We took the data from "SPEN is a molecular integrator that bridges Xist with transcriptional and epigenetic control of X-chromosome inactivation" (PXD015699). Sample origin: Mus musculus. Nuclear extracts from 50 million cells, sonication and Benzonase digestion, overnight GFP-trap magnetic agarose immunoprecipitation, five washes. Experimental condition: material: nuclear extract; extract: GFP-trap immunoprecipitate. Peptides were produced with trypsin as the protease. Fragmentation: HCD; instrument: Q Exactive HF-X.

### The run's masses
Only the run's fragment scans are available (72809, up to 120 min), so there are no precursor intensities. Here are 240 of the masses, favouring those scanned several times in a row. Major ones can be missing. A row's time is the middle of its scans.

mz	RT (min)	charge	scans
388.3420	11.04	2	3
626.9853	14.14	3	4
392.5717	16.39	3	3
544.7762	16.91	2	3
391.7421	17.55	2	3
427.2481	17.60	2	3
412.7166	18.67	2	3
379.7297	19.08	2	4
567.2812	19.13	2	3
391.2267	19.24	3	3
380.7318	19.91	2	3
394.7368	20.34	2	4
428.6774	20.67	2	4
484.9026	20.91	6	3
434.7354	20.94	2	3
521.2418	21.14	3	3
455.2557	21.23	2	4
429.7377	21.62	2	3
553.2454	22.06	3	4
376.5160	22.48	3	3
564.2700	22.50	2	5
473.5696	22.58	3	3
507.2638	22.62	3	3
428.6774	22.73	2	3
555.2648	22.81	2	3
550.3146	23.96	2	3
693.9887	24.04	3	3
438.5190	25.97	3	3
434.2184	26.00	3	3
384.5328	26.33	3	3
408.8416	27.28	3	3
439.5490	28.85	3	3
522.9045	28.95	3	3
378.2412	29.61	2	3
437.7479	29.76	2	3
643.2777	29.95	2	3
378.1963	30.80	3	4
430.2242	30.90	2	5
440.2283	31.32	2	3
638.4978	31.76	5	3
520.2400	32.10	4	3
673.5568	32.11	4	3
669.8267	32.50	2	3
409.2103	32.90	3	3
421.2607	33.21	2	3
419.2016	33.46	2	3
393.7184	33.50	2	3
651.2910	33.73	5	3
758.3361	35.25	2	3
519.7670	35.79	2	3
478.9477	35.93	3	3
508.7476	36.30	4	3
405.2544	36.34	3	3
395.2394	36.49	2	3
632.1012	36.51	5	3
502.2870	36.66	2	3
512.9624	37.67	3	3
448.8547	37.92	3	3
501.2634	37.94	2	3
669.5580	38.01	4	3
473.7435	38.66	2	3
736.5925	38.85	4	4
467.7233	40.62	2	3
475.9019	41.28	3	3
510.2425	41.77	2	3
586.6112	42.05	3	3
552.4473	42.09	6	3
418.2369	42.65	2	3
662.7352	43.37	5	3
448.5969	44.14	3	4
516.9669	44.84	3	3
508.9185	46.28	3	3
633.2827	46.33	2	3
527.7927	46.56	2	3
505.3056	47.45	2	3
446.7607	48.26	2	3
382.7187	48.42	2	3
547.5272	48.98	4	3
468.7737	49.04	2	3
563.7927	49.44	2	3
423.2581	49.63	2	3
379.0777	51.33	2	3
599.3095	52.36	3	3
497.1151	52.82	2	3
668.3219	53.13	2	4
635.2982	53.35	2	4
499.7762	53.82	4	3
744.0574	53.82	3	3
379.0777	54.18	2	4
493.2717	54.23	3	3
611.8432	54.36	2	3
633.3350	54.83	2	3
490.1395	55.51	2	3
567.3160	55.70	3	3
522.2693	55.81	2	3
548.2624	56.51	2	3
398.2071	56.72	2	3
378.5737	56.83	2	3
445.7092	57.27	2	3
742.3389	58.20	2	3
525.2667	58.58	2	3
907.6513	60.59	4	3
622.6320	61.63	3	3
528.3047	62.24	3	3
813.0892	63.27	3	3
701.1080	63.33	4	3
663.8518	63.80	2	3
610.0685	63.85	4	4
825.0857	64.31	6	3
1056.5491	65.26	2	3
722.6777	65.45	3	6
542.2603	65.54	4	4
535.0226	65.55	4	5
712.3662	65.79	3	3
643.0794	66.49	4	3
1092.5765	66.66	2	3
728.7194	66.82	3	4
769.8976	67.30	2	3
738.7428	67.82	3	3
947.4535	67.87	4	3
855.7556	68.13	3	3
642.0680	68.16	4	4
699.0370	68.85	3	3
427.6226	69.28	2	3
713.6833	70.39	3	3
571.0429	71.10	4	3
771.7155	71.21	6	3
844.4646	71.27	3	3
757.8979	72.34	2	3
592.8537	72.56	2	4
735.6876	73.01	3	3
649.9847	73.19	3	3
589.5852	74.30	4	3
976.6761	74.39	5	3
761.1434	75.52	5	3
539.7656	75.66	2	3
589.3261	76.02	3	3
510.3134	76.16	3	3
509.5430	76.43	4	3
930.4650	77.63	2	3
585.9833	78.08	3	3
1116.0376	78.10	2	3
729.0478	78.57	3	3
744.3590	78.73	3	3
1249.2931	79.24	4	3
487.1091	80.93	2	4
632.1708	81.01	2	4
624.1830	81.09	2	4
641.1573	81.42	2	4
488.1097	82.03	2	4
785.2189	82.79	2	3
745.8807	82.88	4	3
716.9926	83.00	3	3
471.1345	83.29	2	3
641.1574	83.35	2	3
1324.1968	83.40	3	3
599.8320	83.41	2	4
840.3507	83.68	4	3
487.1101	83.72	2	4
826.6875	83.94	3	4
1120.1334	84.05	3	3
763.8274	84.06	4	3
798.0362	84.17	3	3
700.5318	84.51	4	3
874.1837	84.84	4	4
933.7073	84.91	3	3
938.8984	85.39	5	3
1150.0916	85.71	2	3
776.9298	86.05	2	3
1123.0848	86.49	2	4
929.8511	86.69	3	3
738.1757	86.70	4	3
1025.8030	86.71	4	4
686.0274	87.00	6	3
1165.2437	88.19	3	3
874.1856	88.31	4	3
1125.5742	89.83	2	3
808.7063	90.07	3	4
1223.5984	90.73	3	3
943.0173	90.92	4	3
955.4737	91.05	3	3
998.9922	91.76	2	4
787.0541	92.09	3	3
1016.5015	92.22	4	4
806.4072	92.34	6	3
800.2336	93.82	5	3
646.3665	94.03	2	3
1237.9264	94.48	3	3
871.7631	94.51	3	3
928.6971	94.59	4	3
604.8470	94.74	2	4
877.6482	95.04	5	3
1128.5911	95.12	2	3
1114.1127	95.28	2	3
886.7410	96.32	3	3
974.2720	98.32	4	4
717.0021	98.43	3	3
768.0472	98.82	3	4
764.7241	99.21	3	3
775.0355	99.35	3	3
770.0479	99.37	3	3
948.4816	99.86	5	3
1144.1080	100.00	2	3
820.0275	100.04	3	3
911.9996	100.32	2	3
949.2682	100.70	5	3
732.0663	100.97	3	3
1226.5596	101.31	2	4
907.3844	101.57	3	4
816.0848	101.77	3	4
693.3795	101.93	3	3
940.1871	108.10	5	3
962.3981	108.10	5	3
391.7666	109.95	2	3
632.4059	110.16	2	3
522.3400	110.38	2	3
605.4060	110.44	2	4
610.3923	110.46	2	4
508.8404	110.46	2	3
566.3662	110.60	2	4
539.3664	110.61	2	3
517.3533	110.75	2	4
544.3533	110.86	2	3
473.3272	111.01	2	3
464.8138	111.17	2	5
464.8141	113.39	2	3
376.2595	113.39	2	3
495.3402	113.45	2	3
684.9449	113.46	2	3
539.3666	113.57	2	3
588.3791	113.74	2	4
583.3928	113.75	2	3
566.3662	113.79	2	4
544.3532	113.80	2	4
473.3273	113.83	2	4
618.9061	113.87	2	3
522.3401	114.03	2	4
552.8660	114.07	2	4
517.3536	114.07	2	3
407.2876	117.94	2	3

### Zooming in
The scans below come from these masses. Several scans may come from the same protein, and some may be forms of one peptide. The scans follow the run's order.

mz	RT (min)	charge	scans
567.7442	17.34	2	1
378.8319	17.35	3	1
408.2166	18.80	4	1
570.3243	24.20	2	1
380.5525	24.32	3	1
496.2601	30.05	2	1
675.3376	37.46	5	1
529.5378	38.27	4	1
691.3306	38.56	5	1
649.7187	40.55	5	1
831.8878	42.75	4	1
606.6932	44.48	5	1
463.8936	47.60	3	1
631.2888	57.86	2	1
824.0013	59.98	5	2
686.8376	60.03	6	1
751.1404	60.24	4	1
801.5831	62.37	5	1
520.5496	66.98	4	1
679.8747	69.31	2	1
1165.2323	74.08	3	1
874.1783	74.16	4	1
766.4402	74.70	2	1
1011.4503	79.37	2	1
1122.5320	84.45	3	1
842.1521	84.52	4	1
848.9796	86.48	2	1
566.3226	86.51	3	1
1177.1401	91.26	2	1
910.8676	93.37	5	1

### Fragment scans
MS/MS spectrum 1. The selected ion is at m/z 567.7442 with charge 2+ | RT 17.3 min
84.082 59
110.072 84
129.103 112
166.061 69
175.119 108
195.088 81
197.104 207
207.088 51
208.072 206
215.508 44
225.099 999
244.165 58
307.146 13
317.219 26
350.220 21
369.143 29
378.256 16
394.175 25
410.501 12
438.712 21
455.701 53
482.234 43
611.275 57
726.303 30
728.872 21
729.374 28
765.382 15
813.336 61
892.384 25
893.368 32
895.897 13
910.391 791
Candidate sequences:
1. SHPSDESGYR: 0.99
Peak identities: {"y1": 175.12, "y4": 482.23, "y5": 611.28, "y6": 726.30, "y7": 813.34, "y8": 910.39, "y8(2+)": 455.70, "b2": 225.10, "y8-H2O": 892.38, "y8-NH3": 893.37, "b2-H2O": 207.09, "a2": 197.10, "imm(H)": 110.07}

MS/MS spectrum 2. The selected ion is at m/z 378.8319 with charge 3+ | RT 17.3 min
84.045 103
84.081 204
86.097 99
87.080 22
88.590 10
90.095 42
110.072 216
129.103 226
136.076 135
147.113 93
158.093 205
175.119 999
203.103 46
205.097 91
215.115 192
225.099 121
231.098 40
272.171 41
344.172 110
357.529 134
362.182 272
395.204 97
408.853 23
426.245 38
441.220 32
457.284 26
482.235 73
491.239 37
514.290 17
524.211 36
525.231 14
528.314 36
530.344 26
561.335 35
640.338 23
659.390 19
Same neutral mass as scan 1, in a different charge state and at about the same time. Shared peaks include scan 1's b2, y1 and y4.
Candidate sequences:
1. SHPSDESGYR: 0.99
Peak identities: {"y1": 175.12, "y3": 395.20, "y4": 482.24, "b2": 225.10, "b4(2+)": 205.10, "b5": 524.21, "y1-NH3": 158.09, "imm(E-H2O)": 84.05, "imm(H)": 110.07, "imm(Y)": 136.08}

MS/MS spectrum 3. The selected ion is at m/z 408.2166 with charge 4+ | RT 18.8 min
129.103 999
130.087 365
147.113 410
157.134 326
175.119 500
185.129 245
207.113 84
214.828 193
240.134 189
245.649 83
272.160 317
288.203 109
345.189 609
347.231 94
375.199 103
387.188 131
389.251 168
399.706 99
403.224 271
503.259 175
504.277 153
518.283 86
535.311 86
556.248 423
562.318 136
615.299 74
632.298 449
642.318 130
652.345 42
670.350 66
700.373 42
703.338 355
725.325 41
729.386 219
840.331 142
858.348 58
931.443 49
Candidate sequences:
1. KEEKEEKPQDTIR: 0.99
Peak identities: {"y1": 175.12, "y2": 288.20, "y3": 389.25, "y4": 504.28, "y6": 729.39, "b3": 387.19, "b2-H2O": 240.13}

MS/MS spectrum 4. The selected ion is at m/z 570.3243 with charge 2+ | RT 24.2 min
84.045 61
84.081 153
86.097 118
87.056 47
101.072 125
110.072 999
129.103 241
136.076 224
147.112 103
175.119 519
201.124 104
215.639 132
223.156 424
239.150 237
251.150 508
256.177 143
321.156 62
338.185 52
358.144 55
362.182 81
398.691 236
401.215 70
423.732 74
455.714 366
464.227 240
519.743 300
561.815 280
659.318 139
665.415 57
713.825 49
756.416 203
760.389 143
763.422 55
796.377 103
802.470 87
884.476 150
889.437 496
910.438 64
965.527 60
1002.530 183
Candidate sequences:
1. VRQPIAHYR: 0.99
Peak identities: {"y1": 175.12, "y2": 338.19, "y6": 756.42, "y7": 884.48, "b2": 256.18, "b6": 665.42, "b7": 802.47, "b8": 965.53, "y2-NH3": 321.16, "b2-NH3": 239.15, "precursor-NH3(2+)": 561.82, "imm(Q-NH3)": 84.05, "imm(L/I)": 86.10, "imm(Q)": 101.07, "imm(H)": 110.07, "imm(Y)": 136.08}

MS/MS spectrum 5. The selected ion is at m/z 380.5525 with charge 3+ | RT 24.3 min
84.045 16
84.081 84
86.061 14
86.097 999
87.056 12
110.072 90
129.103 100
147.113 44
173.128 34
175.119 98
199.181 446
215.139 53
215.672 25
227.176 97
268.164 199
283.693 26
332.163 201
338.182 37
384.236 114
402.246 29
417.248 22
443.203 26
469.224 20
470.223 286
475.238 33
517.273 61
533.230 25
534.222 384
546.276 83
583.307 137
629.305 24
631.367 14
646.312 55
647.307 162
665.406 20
The same neutral mass as scan 4, in a different charge state and at about the same time. Recurring here: that scan's b6, y1 and y2.
Candidate sequences:
1. VRQPIAHYR: 0.99
Peak identities: {"y1": 175.12, "y2": 338.18, "y3": 475.24, "y4": 546.28, "b3": 384.24, "b6": 665.41, "imm(Q-NH3)": 84.05, "imm(L/I)": 86.10, "imm(H)": 110.07}

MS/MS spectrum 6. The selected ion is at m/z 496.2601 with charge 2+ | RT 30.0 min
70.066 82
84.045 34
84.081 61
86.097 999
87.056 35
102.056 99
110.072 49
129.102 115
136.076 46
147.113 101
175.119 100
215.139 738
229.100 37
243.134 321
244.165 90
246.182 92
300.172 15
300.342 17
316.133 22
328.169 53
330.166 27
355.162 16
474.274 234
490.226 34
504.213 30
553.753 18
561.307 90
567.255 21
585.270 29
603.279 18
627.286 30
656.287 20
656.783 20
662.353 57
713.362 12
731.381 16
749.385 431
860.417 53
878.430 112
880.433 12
Candidate sequences:
1. LESTSPMVK: 0.99
Peak identities: {"y1": 147.11, "y2": 246.18, "y4": 474.27, "y5": 561.31, "y6": 662.35, "y7": 749.39, "y8": 878.43, "b2": 243.13, "b3": 330.17, "y1-H2O": 129.10, "y7-H2O": 731.38, "y8-H2O": 860.42, "a2": 215.14, "int(PM)": 229.10, "int(SPM)": 316.13, "int(PMV)": 328.17, "imm(P)": 70.07, "imm(E-H2O)": 84.05, "imm(K-NH3)": 84.08, "imm(L/I)": 86.10, "imm(E)": 102.06}

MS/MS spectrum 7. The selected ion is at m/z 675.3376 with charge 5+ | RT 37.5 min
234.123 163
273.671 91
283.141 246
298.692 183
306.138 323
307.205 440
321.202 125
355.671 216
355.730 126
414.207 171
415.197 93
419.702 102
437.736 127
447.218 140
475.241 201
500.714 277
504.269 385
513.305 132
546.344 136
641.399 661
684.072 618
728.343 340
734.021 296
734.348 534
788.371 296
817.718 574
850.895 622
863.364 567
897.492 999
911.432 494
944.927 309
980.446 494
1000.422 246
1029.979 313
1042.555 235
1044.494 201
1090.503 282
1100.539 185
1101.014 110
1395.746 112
Candidate sequences:
1. KSKSPIPGQSYLGTERPSSVSSVHSEGDYHR: 0.60
Peak identities: {"y3": 475.24, "y7": 863.36, "y8": 1000.42, "y8(2+)": 500.71, "y20(3+)": 734.02, "y21(3+)": 788.37, "y25(3+)": 911.43, "b6": 641.40, "b6(2+)": 321.20, "int(PGQ)": 283.14}

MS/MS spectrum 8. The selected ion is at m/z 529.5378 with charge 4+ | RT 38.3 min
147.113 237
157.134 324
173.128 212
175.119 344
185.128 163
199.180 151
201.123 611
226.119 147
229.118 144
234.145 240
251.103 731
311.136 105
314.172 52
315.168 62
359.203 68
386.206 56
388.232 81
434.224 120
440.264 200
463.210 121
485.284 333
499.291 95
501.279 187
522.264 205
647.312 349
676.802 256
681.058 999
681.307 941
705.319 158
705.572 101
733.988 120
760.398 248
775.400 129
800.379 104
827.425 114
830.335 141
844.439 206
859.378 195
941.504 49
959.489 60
Candidate sequences:
1. ALDKPSRLTEKELAEAESK: 0.90
Peak identities: {"y1": 147.11, "y2": 234.15, "y4": 434.22, "y15(2+)": 844.44, "b2": 185.13, "b17(2+)": 941.50, "a2": 157.13}
Looks chimeric with: GKEAIEAQLAEYHK (3+, m/z 529.61): b3 315.17, b4 386.21, b5 499.29, y5 647.31, y6 760.40, b8 827.43, y8 959.49

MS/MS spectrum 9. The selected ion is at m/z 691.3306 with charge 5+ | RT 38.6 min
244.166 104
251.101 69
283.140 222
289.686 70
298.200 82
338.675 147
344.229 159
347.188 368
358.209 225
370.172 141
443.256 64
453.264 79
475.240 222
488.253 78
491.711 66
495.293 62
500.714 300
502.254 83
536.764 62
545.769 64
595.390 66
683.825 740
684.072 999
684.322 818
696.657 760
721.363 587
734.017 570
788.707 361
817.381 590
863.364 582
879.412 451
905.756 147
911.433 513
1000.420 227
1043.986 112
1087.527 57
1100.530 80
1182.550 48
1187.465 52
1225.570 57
Candidate sequences:
1. KSKS[+79.9663]PIPGQSYLGTERPSSVSSVHSEGDYHR: 0.85
Peak identities: {"y3": 475.24, "y7": 863.36, "y8": 1000.42, "y8(2+)": 500.71, "y19(2+)": 1043.99, "y20(2+)": 1100.53, "y20(3+)": 734.02, "y22(2+)": 1225.57, "y22(3+)": 817.38, "y25(3+)": 911.43, "b3": 344.23, "b6": 721.36, "b9(2+)": 502.25, "b10(2+)": 545.77, "y8-H2O(2+)": 491.71, "b9-H3PO4(2+)": 453.26, "b10-H2O(2+)": 536.76, "int(SY)": 251.10, "int(PGQ)": 283.14, "int(PGQS)": 370.17}

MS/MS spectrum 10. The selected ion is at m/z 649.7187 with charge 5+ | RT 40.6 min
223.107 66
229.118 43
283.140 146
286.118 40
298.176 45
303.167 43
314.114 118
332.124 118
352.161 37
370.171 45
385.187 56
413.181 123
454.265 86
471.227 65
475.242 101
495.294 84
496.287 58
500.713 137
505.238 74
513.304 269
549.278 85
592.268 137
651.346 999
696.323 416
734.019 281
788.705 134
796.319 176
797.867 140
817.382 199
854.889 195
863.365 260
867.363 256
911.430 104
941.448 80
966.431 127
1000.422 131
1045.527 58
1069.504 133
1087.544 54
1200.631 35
Against scan 9, the neutral mass is about 208.06 Da lighter. Shared peaks include scan 9's y3, y7, y8, y8(2+), y20(3+), y22(3+) and y25(3+). Shifted by that mass: that scan's b6 to 513.30 (b5 here).
Candidate sequences:
1. SKSPIPGQSYLGTERPSSVSSVHSEGDYHR: 0.90
Peak identities: {"y3": 475.24, "y7": 863.37, "y8": 1000.42, "y8(2+)": 500.71, "y19(3+)": 696.32, "y20(3+)": 734.02, "y22(3+)": 817.38, "y25(3+)": 911.43, "b3": 303.17, "b5": 513.30, "b10": 1045.53, "b5-H2O": 495.29, "int(PGQ)": 283.14, "int(SPI)": 298.18, "int(PGQS)": 370.17}

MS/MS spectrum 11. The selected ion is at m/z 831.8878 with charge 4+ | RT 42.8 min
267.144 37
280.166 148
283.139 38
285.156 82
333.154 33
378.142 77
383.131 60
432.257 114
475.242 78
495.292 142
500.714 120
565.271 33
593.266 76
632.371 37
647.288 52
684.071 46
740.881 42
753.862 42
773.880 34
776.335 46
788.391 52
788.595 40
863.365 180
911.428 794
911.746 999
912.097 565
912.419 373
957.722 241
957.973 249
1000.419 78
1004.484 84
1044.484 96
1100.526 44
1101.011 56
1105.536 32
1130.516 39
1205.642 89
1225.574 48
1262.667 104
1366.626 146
Relative to scan 10, the neutral mass is about 79.96 Da heavier. The peaks in common include scan 10's y3, y7, y8, y8(2+) and y25(3+). Moved by the same mass: scan 10's b3 to 383.13, b5 to 593.27.
Candidate sequences:
1. SKS[+79.9663]PIPGQSYLGTERPSSVSSVHSEGDYHR: 0.75
2. S[+79.9663]KSPIPGQSYLGTERPSSVSSVHSEGDYHR: 0.15
The fragments leave the site open.
Peak identities (best match): {"y3": 475.24, "y5": 647.29, "y6": 776.34, "y7": 863.37, "y8": 1000.42, "y8(2+)": 500.71, "y20(2+)": 1100.53, "y22(2+)": 1225.57, "y25(2+)": 1366.63, "y25(3+)": 911.43, "b3": 383.13, "b5": 593.27, "b26(3+)": 912.42, "b3-H3PO4": 285.16, "b5-H3PO4": 495.29, "a5": 565.27, "int(PGQ)": 283.14, "int(S[+79.9663]PI)": 378.14}

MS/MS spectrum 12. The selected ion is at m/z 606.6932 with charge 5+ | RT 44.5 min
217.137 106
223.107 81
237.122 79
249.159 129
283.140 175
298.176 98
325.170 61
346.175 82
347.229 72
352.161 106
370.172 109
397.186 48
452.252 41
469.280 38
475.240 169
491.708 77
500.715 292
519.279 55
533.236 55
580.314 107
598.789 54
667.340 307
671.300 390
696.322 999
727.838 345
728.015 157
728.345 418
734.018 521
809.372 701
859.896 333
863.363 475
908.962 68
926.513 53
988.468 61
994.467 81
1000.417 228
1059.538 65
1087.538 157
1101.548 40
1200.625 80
Against scan 10, this peptide measures about 215.13 Da lighter. Recurring here: scan 10's y3, y7, y8, y8(2+), y19(3+) and y20(3+). Shifted by that mass: scan 10's b5 to 298.18 (b3 here).
Candidate sequences:
1. SPIPGQSYLGTERPSSVSSVHSEGDYHR: 0.90
Peak identities: {"y3": 475.24, "y7": 863.36, "y8": 1000.42, "y8(2+)": 500.72, "y19(3+)": 696.32, "y20(3+)": 734.02, "b3": 298.18, "b5": 452.25, "b6": 580.31, "b7": 667.34, "b11": 1101.55, "y8-H2O(2+)": 491.71, "int(PGQ)": 283.14, "int(PGQS)": 370.17, "int(PGQSY)": 533.24}

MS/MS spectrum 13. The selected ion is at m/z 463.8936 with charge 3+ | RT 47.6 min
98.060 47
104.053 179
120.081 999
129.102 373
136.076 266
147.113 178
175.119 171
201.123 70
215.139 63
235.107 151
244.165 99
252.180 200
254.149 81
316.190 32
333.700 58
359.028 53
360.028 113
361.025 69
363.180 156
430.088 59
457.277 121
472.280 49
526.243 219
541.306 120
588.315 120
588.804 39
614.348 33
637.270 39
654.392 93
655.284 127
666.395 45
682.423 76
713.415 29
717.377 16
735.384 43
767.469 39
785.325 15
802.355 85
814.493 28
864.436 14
Candidate sequences:
1. KAGTVMFEYGMR: 0.99
Peak identities: {"y1": 175.12, "y3": 363.18, "y4": 526.24, "y5": 655.28, "y6": 802.36, "b5": 457.28, "b6": 588.32, "b7": 735.38, "b8": 864.44, "y5-H2O": 637.27, "y6-NH3": 785.33, "b3-H2O(2+)": 120.08, "b7-H2O": 717.38, "int(TV)": 201.12, "imm(M)": 104.05, "imm(Y)": 136.08}

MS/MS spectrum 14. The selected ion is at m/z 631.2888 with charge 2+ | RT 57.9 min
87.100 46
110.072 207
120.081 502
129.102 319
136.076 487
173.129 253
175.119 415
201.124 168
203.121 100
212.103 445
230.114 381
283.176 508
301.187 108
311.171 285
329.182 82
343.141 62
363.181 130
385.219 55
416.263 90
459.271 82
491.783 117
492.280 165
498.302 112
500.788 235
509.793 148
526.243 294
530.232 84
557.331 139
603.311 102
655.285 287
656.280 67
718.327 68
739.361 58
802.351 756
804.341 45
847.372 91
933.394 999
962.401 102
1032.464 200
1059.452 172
Against scan 13, this peptide measures about 128.10 Da lighter. Recurring here: that scan's y1, y3, y4, y5 and y6. Moved by the same mass: that scan's b5 to 329.18 (b4 here).
Candidate sequences:
1. AGTVMFEYGMR: 0.99
Peak identities: {"y1": 175.12, "y3": 363.18, "y4": 526.24, "y5": 655.29, "y6": 802.35, "y7": 933.39, "y8": 1032.46, "b3": 230.11, "b4": 329.18, "b3-H2O": 212.10, "b4-H2O": 311.17, "b7-H2O": 718.33, "a4": 301.19, "int(TV-CO)": 173.13, "int(TV)": 201.12, "imm(F)": 120.08, "imm(Y)": 136.08}

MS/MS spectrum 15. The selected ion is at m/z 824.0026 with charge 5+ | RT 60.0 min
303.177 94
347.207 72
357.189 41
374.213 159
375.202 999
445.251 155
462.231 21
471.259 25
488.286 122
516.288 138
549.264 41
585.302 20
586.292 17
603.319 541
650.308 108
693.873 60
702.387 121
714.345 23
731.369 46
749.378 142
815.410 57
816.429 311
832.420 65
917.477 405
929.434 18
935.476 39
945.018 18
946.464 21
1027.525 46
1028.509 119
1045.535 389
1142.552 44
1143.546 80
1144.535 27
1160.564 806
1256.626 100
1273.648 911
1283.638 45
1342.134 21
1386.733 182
Candidate sequences:
1. KALMGSFDDKVEDHGVVMSHPVGIMPGSASTSVVTSSEAR: 0.60
Peak identities: {"y3": 375.20, "y4": 462.23, "y5": 549.26, "y6": 650.31, "y7": 749.38, "y9": 935.48, "y23(2+)": 1144.54, "y3-H2O": 357.19, "y7-H2O": 731.37, "y9-H2O": 917.48}
Looks chimeric with: NFILDQTNVSAAAQR (2+, m/z 824.43): y2 303.18, y3 374.21, y4 445.25, b4 488.29, y5 516.29, y6 603.32, y7 702.39, y8 816.43, b7 832.42, b8 946.46, b9 1045.54, y11 1160.56, y12 1273.65, y13 1386.73

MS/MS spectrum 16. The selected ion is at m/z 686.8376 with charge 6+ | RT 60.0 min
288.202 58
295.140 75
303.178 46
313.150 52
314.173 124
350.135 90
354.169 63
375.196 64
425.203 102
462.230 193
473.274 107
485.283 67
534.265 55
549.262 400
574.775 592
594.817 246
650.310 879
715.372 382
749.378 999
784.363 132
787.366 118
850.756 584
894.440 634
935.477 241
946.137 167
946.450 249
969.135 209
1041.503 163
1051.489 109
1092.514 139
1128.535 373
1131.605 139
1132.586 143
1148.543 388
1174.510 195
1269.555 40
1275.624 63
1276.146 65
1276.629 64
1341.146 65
Candidate sequences:
1. KALMGSFDDKVEDHGVVMSHPVGIMPGSASTSVVTSSEAR: 0.90
Peak identities: {"y3": 375.20, "y4": 462.23, "y5": 549.26, "y6": 650.31, "y7": 749.38, "y9": 935.48, "b14(2+)": 787.37, "b20(2+)": 1092.51, "b24(2+)": 1275.62, "b24(3+)": 850.76, "b25(2+)": 1341.15, "b25(3+)": 894.44, "int(PGSA)": 313.15, "int(SFD)": 350.14}

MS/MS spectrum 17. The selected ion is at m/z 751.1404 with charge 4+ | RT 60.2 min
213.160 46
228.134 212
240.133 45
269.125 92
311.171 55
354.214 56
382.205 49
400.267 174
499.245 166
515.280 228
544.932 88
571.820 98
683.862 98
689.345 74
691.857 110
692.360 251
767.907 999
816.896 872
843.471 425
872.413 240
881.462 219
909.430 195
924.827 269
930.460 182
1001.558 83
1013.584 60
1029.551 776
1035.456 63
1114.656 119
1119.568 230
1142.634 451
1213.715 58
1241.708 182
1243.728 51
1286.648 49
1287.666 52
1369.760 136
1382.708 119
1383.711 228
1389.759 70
Candidate sequences:
1. LIRPEYAWIVQPASGAVSDRPGAS[+79.9663]PKR: 0.65
2. LIRPEYAWIVQPASGAVS[+79.9663]DRPGASPKR: 0.10
3. LIRPEYAWIVQPAS[+79.9663]GAVSDRPGASPKR: 0.05
The fragments leave the site open.
Peak identities (best match): {"y3": 400.27, "y16(2+)": 816.90, "y16(3+)": 544.93, "y18(2+)": 930.46, "b7": 843.47, "b8": 1029.55, "b8(2+)": 515.28, "b9": 1142.63, "b9(2+)": 571.82, "b10": 1241.71, "b11": 1369.76, "y14-H3PO4(2+)": 683.86, "y16-H3PO4(2+)": 767.91, "y17-NH3(2+)": 872.41, "a8": 1001.56, "a10": 1213.72, "int(IV)": 213.16, "int(VQ)": 228.13}

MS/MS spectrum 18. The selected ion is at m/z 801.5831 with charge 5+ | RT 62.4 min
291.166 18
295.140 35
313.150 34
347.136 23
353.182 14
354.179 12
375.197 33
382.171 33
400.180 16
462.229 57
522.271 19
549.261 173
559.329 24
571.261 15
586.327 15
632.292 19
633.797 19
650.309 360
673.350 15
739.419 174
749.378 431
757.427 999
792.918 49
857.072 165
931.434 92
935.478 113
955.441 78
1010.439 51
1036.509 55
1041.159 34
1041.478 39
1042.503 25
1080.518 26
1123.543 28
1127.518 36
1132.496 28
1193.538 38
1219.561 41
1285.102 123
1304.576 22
Relative to scan 16, this peptide measures about 112.10 Da lighter. Shared peaks include scan 16's y3, y4, y5, y6, y7 and y9. Shifted by that mass, divided by the ion's charge: that scan's b24(2+) to 1219.56 (b23(2+) here), b25(2+) to 1285.10 (b24(2+) here), b25(3+) to 857.07 (b24(3+) here).
Candidate sequences:
1. ALMGSFDDKVEDHGVVM[+15.9949]SHPVGIMPGSASTSVVTSSEAR: 0.55
2. ALMGSFDDKVEDHGVVMSHPVGIM[+15.9949]PGSASTSVVTSSEAR: 0.20
3. ALM[+15.9949]GSFDDKVEDHGVVMSHPVGIMPGSASTSVVTSSEAR: 0.10
The fragments leave the site open.
Peak identities (best match): {"y3": 375.20, "y4": 462.23, "y5": 549.26, "y6": 650.31, "y7": 749.38, "y9": 935.48, "y10": 1036.51, "y11": 1123.54, "b11": 1193.54, "b23(2+)": 1219.56, "b24(2+)": 1285.10, "b24(3+)": 857.07, "y6-H2O": 632.29, "int(PGSA)": 313.15, "int(PGSAS)": 400.18}

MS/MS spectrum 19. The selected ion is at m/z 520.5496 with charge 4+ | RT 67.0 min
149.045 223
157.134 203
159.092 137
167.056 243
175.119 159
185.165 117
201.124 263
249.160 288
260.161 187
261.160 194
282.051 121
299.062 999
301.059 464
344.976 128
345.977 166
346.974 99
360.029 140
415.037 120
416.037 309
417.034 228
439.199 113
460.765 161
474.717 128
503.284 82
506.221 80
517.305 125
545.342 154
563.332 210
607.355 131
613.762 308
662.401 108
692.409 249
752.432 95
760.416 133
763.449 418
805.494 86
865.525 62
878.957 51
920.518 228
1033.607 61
Candidate sequences:
1. LLSHGVPLPNWLINSYKK: 0.60
Peak identities: {"y6": 752.43, "y7": 865.53, "b6": 607.36, "y8-H2O(2+)": 517.31, "imm(W)": 159.09}
Looks chimeric with: NTHATTHNAYDLEVIDIFKIER (5+, m/z 520.87): y1 175.12, y4 545.34, y5 692.41, y6 805.49, y7 920.52, y8 1033.61

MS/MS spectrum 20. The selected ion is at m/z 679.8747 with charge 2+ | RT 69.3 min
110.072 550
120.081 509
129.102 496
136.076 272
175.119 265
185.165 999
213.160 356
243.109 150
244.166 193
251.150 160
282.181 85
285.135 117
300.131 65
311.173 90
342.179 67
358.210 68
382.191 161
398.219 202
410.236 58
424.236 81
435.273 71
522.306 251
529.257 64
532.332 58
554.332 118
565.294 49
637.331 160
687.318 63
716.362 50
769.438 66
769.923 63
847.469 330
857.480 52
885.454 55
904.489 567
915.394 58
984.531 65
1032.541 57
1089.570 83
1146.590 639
Candidate sequences:
1. LVGGQGPIDSFLR: 0.99
Peak identities: {"y1": 175.12, "y3": 435.27, "y4": 522.31, "y5": 637.33, "y7": 847.47, "y7(2+)": 424.24, "y8": 904.49, "y9": 1032.54, "y10": 1089.57, "y11": 1146.59, "b2": 213.16, "a2": 185.17, "int(GGQ)": 243.11, "int(GGQG)": 300.13, "int(VGGQ)": 342.18, "imm(F)": 120.08}
Looks chimeric with: IMHFPTWVDLKGEDSVPDTVHHVVVPVNPK (5+, m/z 679.36): y2 244.17, y3 358.21, b3 382.19, b4 529.26, y5 554.33

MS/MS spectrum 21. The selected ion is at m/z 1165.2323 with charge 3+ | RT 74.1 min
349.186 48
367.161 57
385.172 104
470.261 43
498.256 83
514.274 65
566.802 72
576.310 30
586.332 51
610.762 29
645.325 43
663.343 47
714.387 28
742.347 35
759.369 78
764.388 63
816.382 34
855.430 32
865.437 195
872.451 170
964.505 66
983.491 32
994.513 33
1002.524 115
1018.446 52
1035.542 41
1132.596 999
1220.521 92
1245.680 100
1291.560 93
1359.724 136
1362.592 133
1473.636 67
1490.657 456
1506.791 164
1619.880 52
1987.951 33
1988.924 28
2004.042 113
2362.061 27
Candidate sequences:
1. KLNSSGGGDSDMAAAQPGTEIFNLPAVTTSGAVSSR: 0.99
Peak identities: {"y3": 349.19, "y6": 576.31, "y7": 663.34, "y8": 764.39, "y9": 865.44, "y10": 964.51, "y11": 1035.54, "y12": 1132.60, "y12(2+)": 566.80, "y13": 1245.68, "y14": 1359.72, "y15": 1506.79, "y16": 1619.88, "y20": 2004.04, "y20(2+)": 1002.52, "b9": 816.38, "b11": 1018.45, "b13": 1220.52, "b13(2+)": 610.76, "b14": 1291.56, "b15": 1362.59, "b16": 1490.66, "b16-NH3": 1473.64, "int(PGTE)": 385.17, "int(PAVTT)": 470.26, "int(PGTEI)": 498.26, "int(PGTEIF)": 645.33}

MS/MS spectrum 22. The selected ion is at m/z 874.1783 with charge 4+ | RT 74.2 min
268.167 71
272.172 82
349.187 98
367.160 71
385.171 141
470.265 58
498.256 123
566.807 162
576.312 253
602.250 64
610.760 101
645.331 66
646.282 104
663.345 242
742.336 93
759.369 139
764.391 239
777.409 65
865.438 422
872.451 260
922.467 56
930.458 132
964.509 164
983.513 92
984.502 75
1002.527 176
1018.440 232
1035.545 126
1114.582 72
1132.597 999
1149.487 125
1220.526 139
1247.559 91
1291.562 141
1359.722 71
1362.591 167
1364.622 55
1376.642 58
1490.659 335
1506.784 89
Same neutral mass as scan 21, in a different charge state and at about the same time. The peaks in common include scan 21's y9, y10, y11, y12, y12(2+), y14, y15 and y20(2+).
Candidate sequences:
1. KLNSSGGGDSDMAAAQPGTEIFNLPAVTTSGAVSSR: 0.90
Peak identities: {"y3": 349.19, "y6": 576.31, "y7": 663.35, "y8": 764.39, "y9": 865.44, "y10": 964.51, "y11": 1035.55, "y12": 1132.60, "y12(2+)": 566.81, "y14": 1359.72, "y15": 1506.78, "y20(2+)": 1002.53, "b11": 1018.44, "b12": 1149.49, "b13": 1220.53, "b13(2+)": 610.76, "b14": 1291.56, "b14(2+)": 646.28, "b15": 1362.59, "b16": 1490.66, "y7-H2O": 645.33, "y12-H2O": 1114.58, "b13-NH3(2+)": 602.25, "int(PAV)": 268.17, "int(PGTE)": 385.17, "int(PAVTT)": 470.27, "int(PGTEI)": 498.26}

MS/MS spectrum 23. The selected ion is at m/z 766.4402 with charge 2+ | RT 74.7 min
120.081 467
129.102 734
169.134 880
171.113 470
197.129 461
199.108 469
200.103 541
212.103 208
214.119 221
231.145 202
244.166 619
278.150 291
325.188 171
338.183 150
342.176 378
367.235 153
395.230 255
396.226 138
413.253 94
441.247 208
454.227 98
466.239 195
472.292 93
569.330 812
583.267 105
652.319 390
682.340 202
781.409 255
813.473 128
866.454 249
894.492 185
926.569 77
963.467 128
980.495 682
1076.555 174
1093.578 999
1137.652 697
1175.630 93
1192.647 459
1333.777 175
Candidate sequences: none found

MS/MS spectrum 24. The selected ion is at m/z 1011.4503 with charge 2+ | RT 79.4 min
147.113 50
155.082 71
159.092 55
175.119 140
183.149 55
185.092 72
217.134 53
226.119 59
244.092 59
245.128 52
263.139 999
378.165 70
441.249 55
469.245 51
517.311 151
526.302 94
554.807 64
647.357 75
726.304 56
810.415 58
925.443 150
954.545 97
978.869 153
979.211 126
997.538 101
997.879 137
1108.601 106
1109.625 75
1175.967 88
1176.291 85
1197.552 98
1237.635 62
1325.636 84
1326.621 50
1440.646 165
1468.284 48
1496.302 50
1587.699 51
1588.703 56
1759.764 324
Candidate sequences:
1. RFITEYDNSAQDFGDPF: 0.99
Peak identities: {"y2": 263.14, "y3": 378.17, "b5": 647.36, "b6": 810.42, "b7": 925.44, "b10": 1197.55, "b11": 1325.64, "b12": 1440.65, "b13": 1587.70, "b15": 1759.76, "y2-H2O": 245.13, "int(QD)": 244.09, "b13 iso1": 1588.70}

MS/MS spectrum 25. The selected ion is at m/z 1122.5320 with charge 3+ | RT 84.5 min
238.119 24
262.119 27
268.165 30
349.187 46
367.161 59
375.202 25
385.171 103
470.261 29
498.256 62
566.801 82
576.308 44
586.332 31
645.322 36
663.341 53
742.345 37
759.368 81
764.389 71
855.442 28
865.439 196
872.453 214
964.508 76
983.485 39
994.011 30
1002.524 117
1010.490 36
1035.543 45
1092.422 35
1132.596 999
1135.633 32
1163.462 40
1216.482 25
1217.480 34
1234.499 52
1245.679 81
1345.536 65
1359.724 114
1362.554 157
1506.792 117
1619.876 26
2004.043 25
Against scan 21, the neutral mass is about 128.10 Da lighter. Recurring here: scan 21's y12, y12(2+), y13, y14, y15, y16, y20 and y20(2+). Shifted by that mass: that scan's b13 to 1092.42 (b12 here), b14 to 1163.46 (b13 here), b15 to 1234.50 (b14 here), b16 to 1362.55 (b15 here).
Candidate sequences:
1. LNSSGGGDSDMAAAQPGTEIFNLPAVTTSGAVSSR: 0.90
Peak identities: {"y3": 349.19, "y6": 576.31, "y7": 663.34, "y8": 764.39, "y9": 865.44, "y10": 964.51, "y11": 1035.54, "y12": 1132.60, "y12(2+)": 566.80, "y13": 1245.68, "y14": 1359.72, "y15": 1506.79, "y16": 1619.88, "y20": 2004.04, "y20(2+)": 1002.52, "b12": 1092.42, "b13": 1163.46, "b14": 1234.50, "b15": 1362.55, "y20-NH3(2+)": 994.01, "b4-NH3": 385.17, "b14-H2O": 1216.48, "b14-NH3": 1217.48, "b15-NH3": 1345.54, "int(FN)": 262.12, "int(PAV)": 268.17, "int(IFN)": 375.20, "int(PAVTT)": 470.26, "int(PGTEI)": 498.26, "int(PGTEIF)": 645.32}

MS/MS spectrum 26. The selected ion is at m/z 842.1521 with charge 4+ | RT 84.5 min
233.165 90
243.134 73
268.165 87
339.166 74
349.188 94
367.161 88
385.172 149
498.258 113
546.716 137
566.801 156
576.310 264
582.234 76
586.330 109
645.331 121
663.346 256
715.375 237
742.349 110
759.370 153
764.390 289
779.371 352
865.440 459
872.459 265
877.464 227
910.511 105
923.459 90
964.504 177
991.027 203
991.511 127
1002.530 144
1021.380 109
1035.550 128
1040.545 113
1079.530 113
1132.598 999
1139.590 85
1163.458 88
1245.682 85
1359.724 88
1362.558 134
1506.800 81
Same neutral mass as scan 25, at another charge and at about the same time. The peaks in common include that scan's y10, y11, y12, y12(2+), y13, y14, y15 and y20(2+).
Candidate sequences:
1. LNSSGGGDSDMAAAQPGTEIFNLPAVTTSGAVSSR: 0.90
Peak identities: {"y3": 349.19, "y6": 576.31, "y7": 663.35, "y8": 764.39, "y9": 865.44, "y10": 964.50, "y11": 1035.55, "y12": 1132.60, "y12(2+)": 566.80, "y13": 1245.68, "y14": 1359.72, "y15": 1506.80, "y20(2+)": 1002.53, "b11": 1021.38, "b13": 1163.46, "b15": 1362.56, "y7-H2O": 645.33, "b4-NH3": 385.17, "int(EI)": 243.13, "int(PAV)": 268.17, "int(PGTEI)": 498.26}

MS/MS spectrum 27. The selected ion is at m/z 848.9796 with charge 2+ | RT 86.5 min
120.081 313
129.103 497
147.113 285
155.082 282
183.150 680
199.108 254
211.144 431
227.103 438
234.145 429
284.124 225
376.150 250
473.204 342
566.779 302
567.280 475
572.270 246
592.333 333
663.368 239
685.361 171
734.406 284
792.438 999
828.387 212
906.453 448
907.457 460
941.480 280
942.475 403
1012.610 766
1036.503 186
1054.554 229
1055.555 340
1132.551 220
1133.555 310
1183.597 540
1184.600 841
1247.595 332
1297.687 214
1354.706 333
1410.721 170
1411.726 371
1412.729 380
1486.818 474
Candidate sequences:
1. LPPYDVPGIASVVELK: 0.90
Peak identities: {"y1": 147.11, "y10": 1012.61, "y14": 1486.82, "y15(2+)": 792.44, "b2": 211.14, "b6": 685.36, "y1-H2O": 129.10, "a2": 183.15, "int(PYD)": 376.15, "int(PPYD)": 473.20, "int(PPYDV)": 572.27}

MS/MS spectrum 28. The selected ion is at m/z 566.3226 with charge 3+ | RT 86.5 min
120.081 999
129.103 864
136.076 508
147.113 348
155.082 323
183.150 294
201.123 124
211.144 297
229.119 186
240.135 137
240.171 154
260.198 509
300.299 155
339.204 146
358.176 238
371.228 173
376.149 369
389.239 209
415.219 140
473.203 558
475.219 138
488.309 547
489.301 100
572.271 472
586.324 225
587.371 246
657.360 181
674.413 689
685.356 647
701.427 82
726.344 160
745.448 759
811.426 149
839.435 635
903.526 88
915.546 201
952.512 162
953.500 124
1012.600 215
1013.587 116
The same neutral mass as scan 27, at another charge and at about the same time. Shared peaks include scan 27's b2, b6, y1 and y10.
Candidate sequences:
1. LPPYDVPGIASVVELK: 0.99
Peak identities: {"y1": 147.11, "y2": 260.20, "y3": 389.24, "y4": 488.31, "y5": 587.37, "y6": 674.41, "y7": 745.45, "y9": 915.55, "y10": 1012.60, "b2": 211.14, "b6": 685.36, "b8": 839.44, "b9": 952.51, "y1-H2O": 129.10, "y3-H2O": 371.23, "a2": 183.15, "a6": 657.36, "int(PG)": 155.08, "int(VE-CO)": 201.12, "int(VE)": 229.12, "int(PGIA)": 339.20, "int(PPY)": 358.18, "int(PYD)": 376.15, "int(SVVE)": 415.22, "int(PPYD)": 473.20, "int(PYDV)": 475.22, "int(PPYDV)": 572.27, "imm(Y)": 136.08}

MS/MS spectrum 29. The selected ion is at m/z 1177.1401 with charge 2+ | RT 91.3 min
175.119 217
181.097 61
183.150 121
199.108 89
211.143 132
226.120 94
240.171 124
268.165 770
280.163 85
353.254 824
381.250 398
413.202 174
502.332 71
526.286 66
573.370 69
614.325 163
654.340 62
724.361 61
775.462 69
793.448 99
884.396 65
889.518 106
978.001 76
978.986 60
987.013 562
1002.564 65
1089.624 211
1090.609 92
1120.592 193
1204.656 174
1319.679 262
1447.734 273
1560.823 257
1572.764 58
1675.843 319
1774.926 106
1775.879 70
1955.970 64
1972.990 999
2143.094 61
Candidate sequences:
1. LPGIPTVDLQDDSLNTTATLIR: 0.99
Peak identities: {"y1": 175.12, "y4": 502.33, "y5": 573.37, "y7": 775.46, "y8": 889.52, "y10": 1089.62, "y11": 1204.66, "y12": 1319.68, "y13": 1447.73, "y14": 1560.82, "y15": 1675.84, "y16": 1774.93, "y18": 1972.99, "y18(2+)": 987.01, "y20": 2143.09, "y21(2+)": 1120.59, "b2": 211.14, "b3": 268.17, "b4": 381.25, "b8": 793.45, "y18-NH3": 1955.97, "y18-H2O(2+)": 978.00, "a2": 183.15, "a3": 240.17, "a4": 353.25, "int(PT-H2O)": 181.10, "int(PT)": 199.11, "int(PTVD)": 413.20, "int(PTVDL)": 526.29, "int(PTVDLQ)": 654.34}

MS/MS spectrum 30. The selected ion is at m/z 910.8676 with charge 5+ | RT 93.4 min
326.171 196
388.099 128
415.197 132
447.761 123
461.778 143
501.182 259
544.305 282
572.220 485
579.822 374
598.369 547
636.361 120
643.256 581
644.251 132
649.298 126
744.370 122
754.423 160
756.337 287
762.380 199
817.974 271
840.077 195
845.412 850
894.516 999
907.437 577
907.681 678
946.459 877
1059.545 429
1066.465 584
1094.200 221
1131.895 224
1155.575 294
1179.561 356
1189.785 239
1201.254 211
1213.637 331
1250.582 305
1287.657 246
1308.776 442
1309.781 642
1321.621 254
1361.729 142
Candidate sequences:
1. LQEIRNPVHAIGLLIREMDYETEVEMEKGFDPAQPLNVR: 0.60
Peak identities: {"y5": 598.37, "y8": 894.52, "y8(2+)": 447.76, "y11": 1213.64, "b6": 754.42, "b9(2+)": 544.31, "b10(2+)": 579.82, "b11(2+)": 636.36}
Looks chimeric with: SFIWDLITPTADGQTR (2+, m/z 910.96): b5 649.30, b6 762.38, y8 845.41, y9 946.46, y10 1059.55, y12 1287.66

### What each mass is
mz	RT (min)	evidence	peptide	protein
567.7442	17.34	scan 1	SHPSDESGYR	a variant or close relative of Pphln1
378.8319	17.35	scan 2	SHPSDESGYR	a variant or close relative of Pphln1
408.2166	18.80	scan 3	KEEKEEKPQDTIR	Bex1
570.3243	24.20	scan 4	VRQPIAHYR	Bex1
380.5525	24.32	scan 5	VRQPIAHYR	Bex1
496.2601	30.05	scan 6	LESTSPMVK	Ncor1
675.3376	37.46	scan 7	KSKSPIPGQSYLGTERPSSVSSVHSEGDYHR (uncertain)	Ncor1, if the peptide is right
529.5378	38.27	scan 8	ALDKPSRLTEKELAEAESK	Pphln1
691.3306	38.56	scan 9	KSKS[+79.9663]PIPGQSYLGTERPSSVSSVHSEGDYHR	Ncor1
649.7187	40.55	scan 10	SKSPIPGQSYLGTERPSSVSSVHSEGDYHR	Ncor1
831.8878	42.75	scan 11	SKS[+79.9663]PIPGQSYLGTERPSSVSSVHSEGDYHR (site uncertain)	Ncor1
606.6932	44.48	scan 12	SPIPGQSYLGTERPSSVSSVHSEGDYHR	Ncor1
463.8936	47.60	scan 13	KAGTVMFEYGMR	Nup160
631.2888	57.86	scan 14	AGTVMFEYGMR	Nup160
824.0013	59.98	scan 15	KALMGSFDDKVEDHGVVMSHPVGIMPGSASTSVVTSSEAR (uncertain)	Ncor1, if the peptide is right
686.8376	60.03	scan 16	KALMGSFDDKVEDHGVVMSHPVGIMPGSASTSVVTSSEAR	Ncor1
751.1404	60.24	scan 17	LIRPEYAWIVQPASGAVSDRPGAS[+79.9663]PKR (site uncertain)	Nup160
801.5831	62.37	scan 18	ALMGSFDDKVEDHGVVM[+15.9949]SHPVGIMPGSASTSVVTSSEAR (site uncertain)	Ncor1
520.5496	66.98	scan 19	LLSHGVPLPNWLINSYKK (uncertain)	Nup160, if the peptide is right
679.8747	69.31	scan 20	LVGGQGPIDSFLR	Chaf1a
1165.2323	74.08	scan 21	KLNSSGGGDSDMAAAQPGTEIFNLPAVTTSGAVSSR	Ncor1
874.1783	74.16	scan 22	KLNSSGGGDSDMAAAQPGTEIFNLPAVTTSGAVSSR	Ncor1
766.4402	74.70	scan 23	no label	-
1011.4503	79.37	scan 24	RFITEYDNSAQDFGDPF	a variant or close relative of Pphln1
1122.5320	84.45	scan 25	LNSSGGGDSDMAAAQPGTEIFNLPAVTTSGAVSSR	Ncor1
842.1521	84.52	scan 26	LNSSGGGDSDMAAAQPGTEIFNLPAVTTSGAVSSR	Ncor1
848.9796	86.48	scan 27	LPPYDVPGIASVVELK	Nup160
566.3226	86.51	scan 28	LPPYDVPGIASVVELK	Nup160
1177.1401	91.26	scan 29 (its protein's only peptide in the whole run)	LPGIPTVDLQDDSLNTTATLIR	Rbm48 (rests on one peptide)
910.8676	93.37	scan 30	LQEIRNPVHAIGLLIREMDYETEVEMEKGFDPAQPLNVR (uncertain)	Nup160, if the peptide is right

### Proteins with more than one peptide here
- Scans 1, 2, 8 and 24: 3 peptides of Periphilin-1 (Pphln1, Q8K2H1) or of its close relatives.
- Scans 3, 4 and 5: 2 peptides of Protein BEX1 (Bex1, Q9R224). These scans cover residues 20-32 and 58-66 of its 128 residues.
- Scans 6, 9, 10, 11, 12, 16, 18, 21, 22, 25 and 26: 8 peptides of Nuclear receptor corepressor 1 (Ncor1, Q60974). These scans cover residues 2212-2220, 2229-2264, 2283-2322 and 2347-2377 of its 2453 residues. Scans 7 and 15 may belong here too.
- Scans 13, 14, 17, 27 and 28: 4 peptides of Nuclear pore complex protein Nup160 (Nup160, Q9Z0W3). These scans cover residues 209-224, 1062-1073 and 1100-1126 of its 1402 residues. Scans 19 and 30 may belong here too.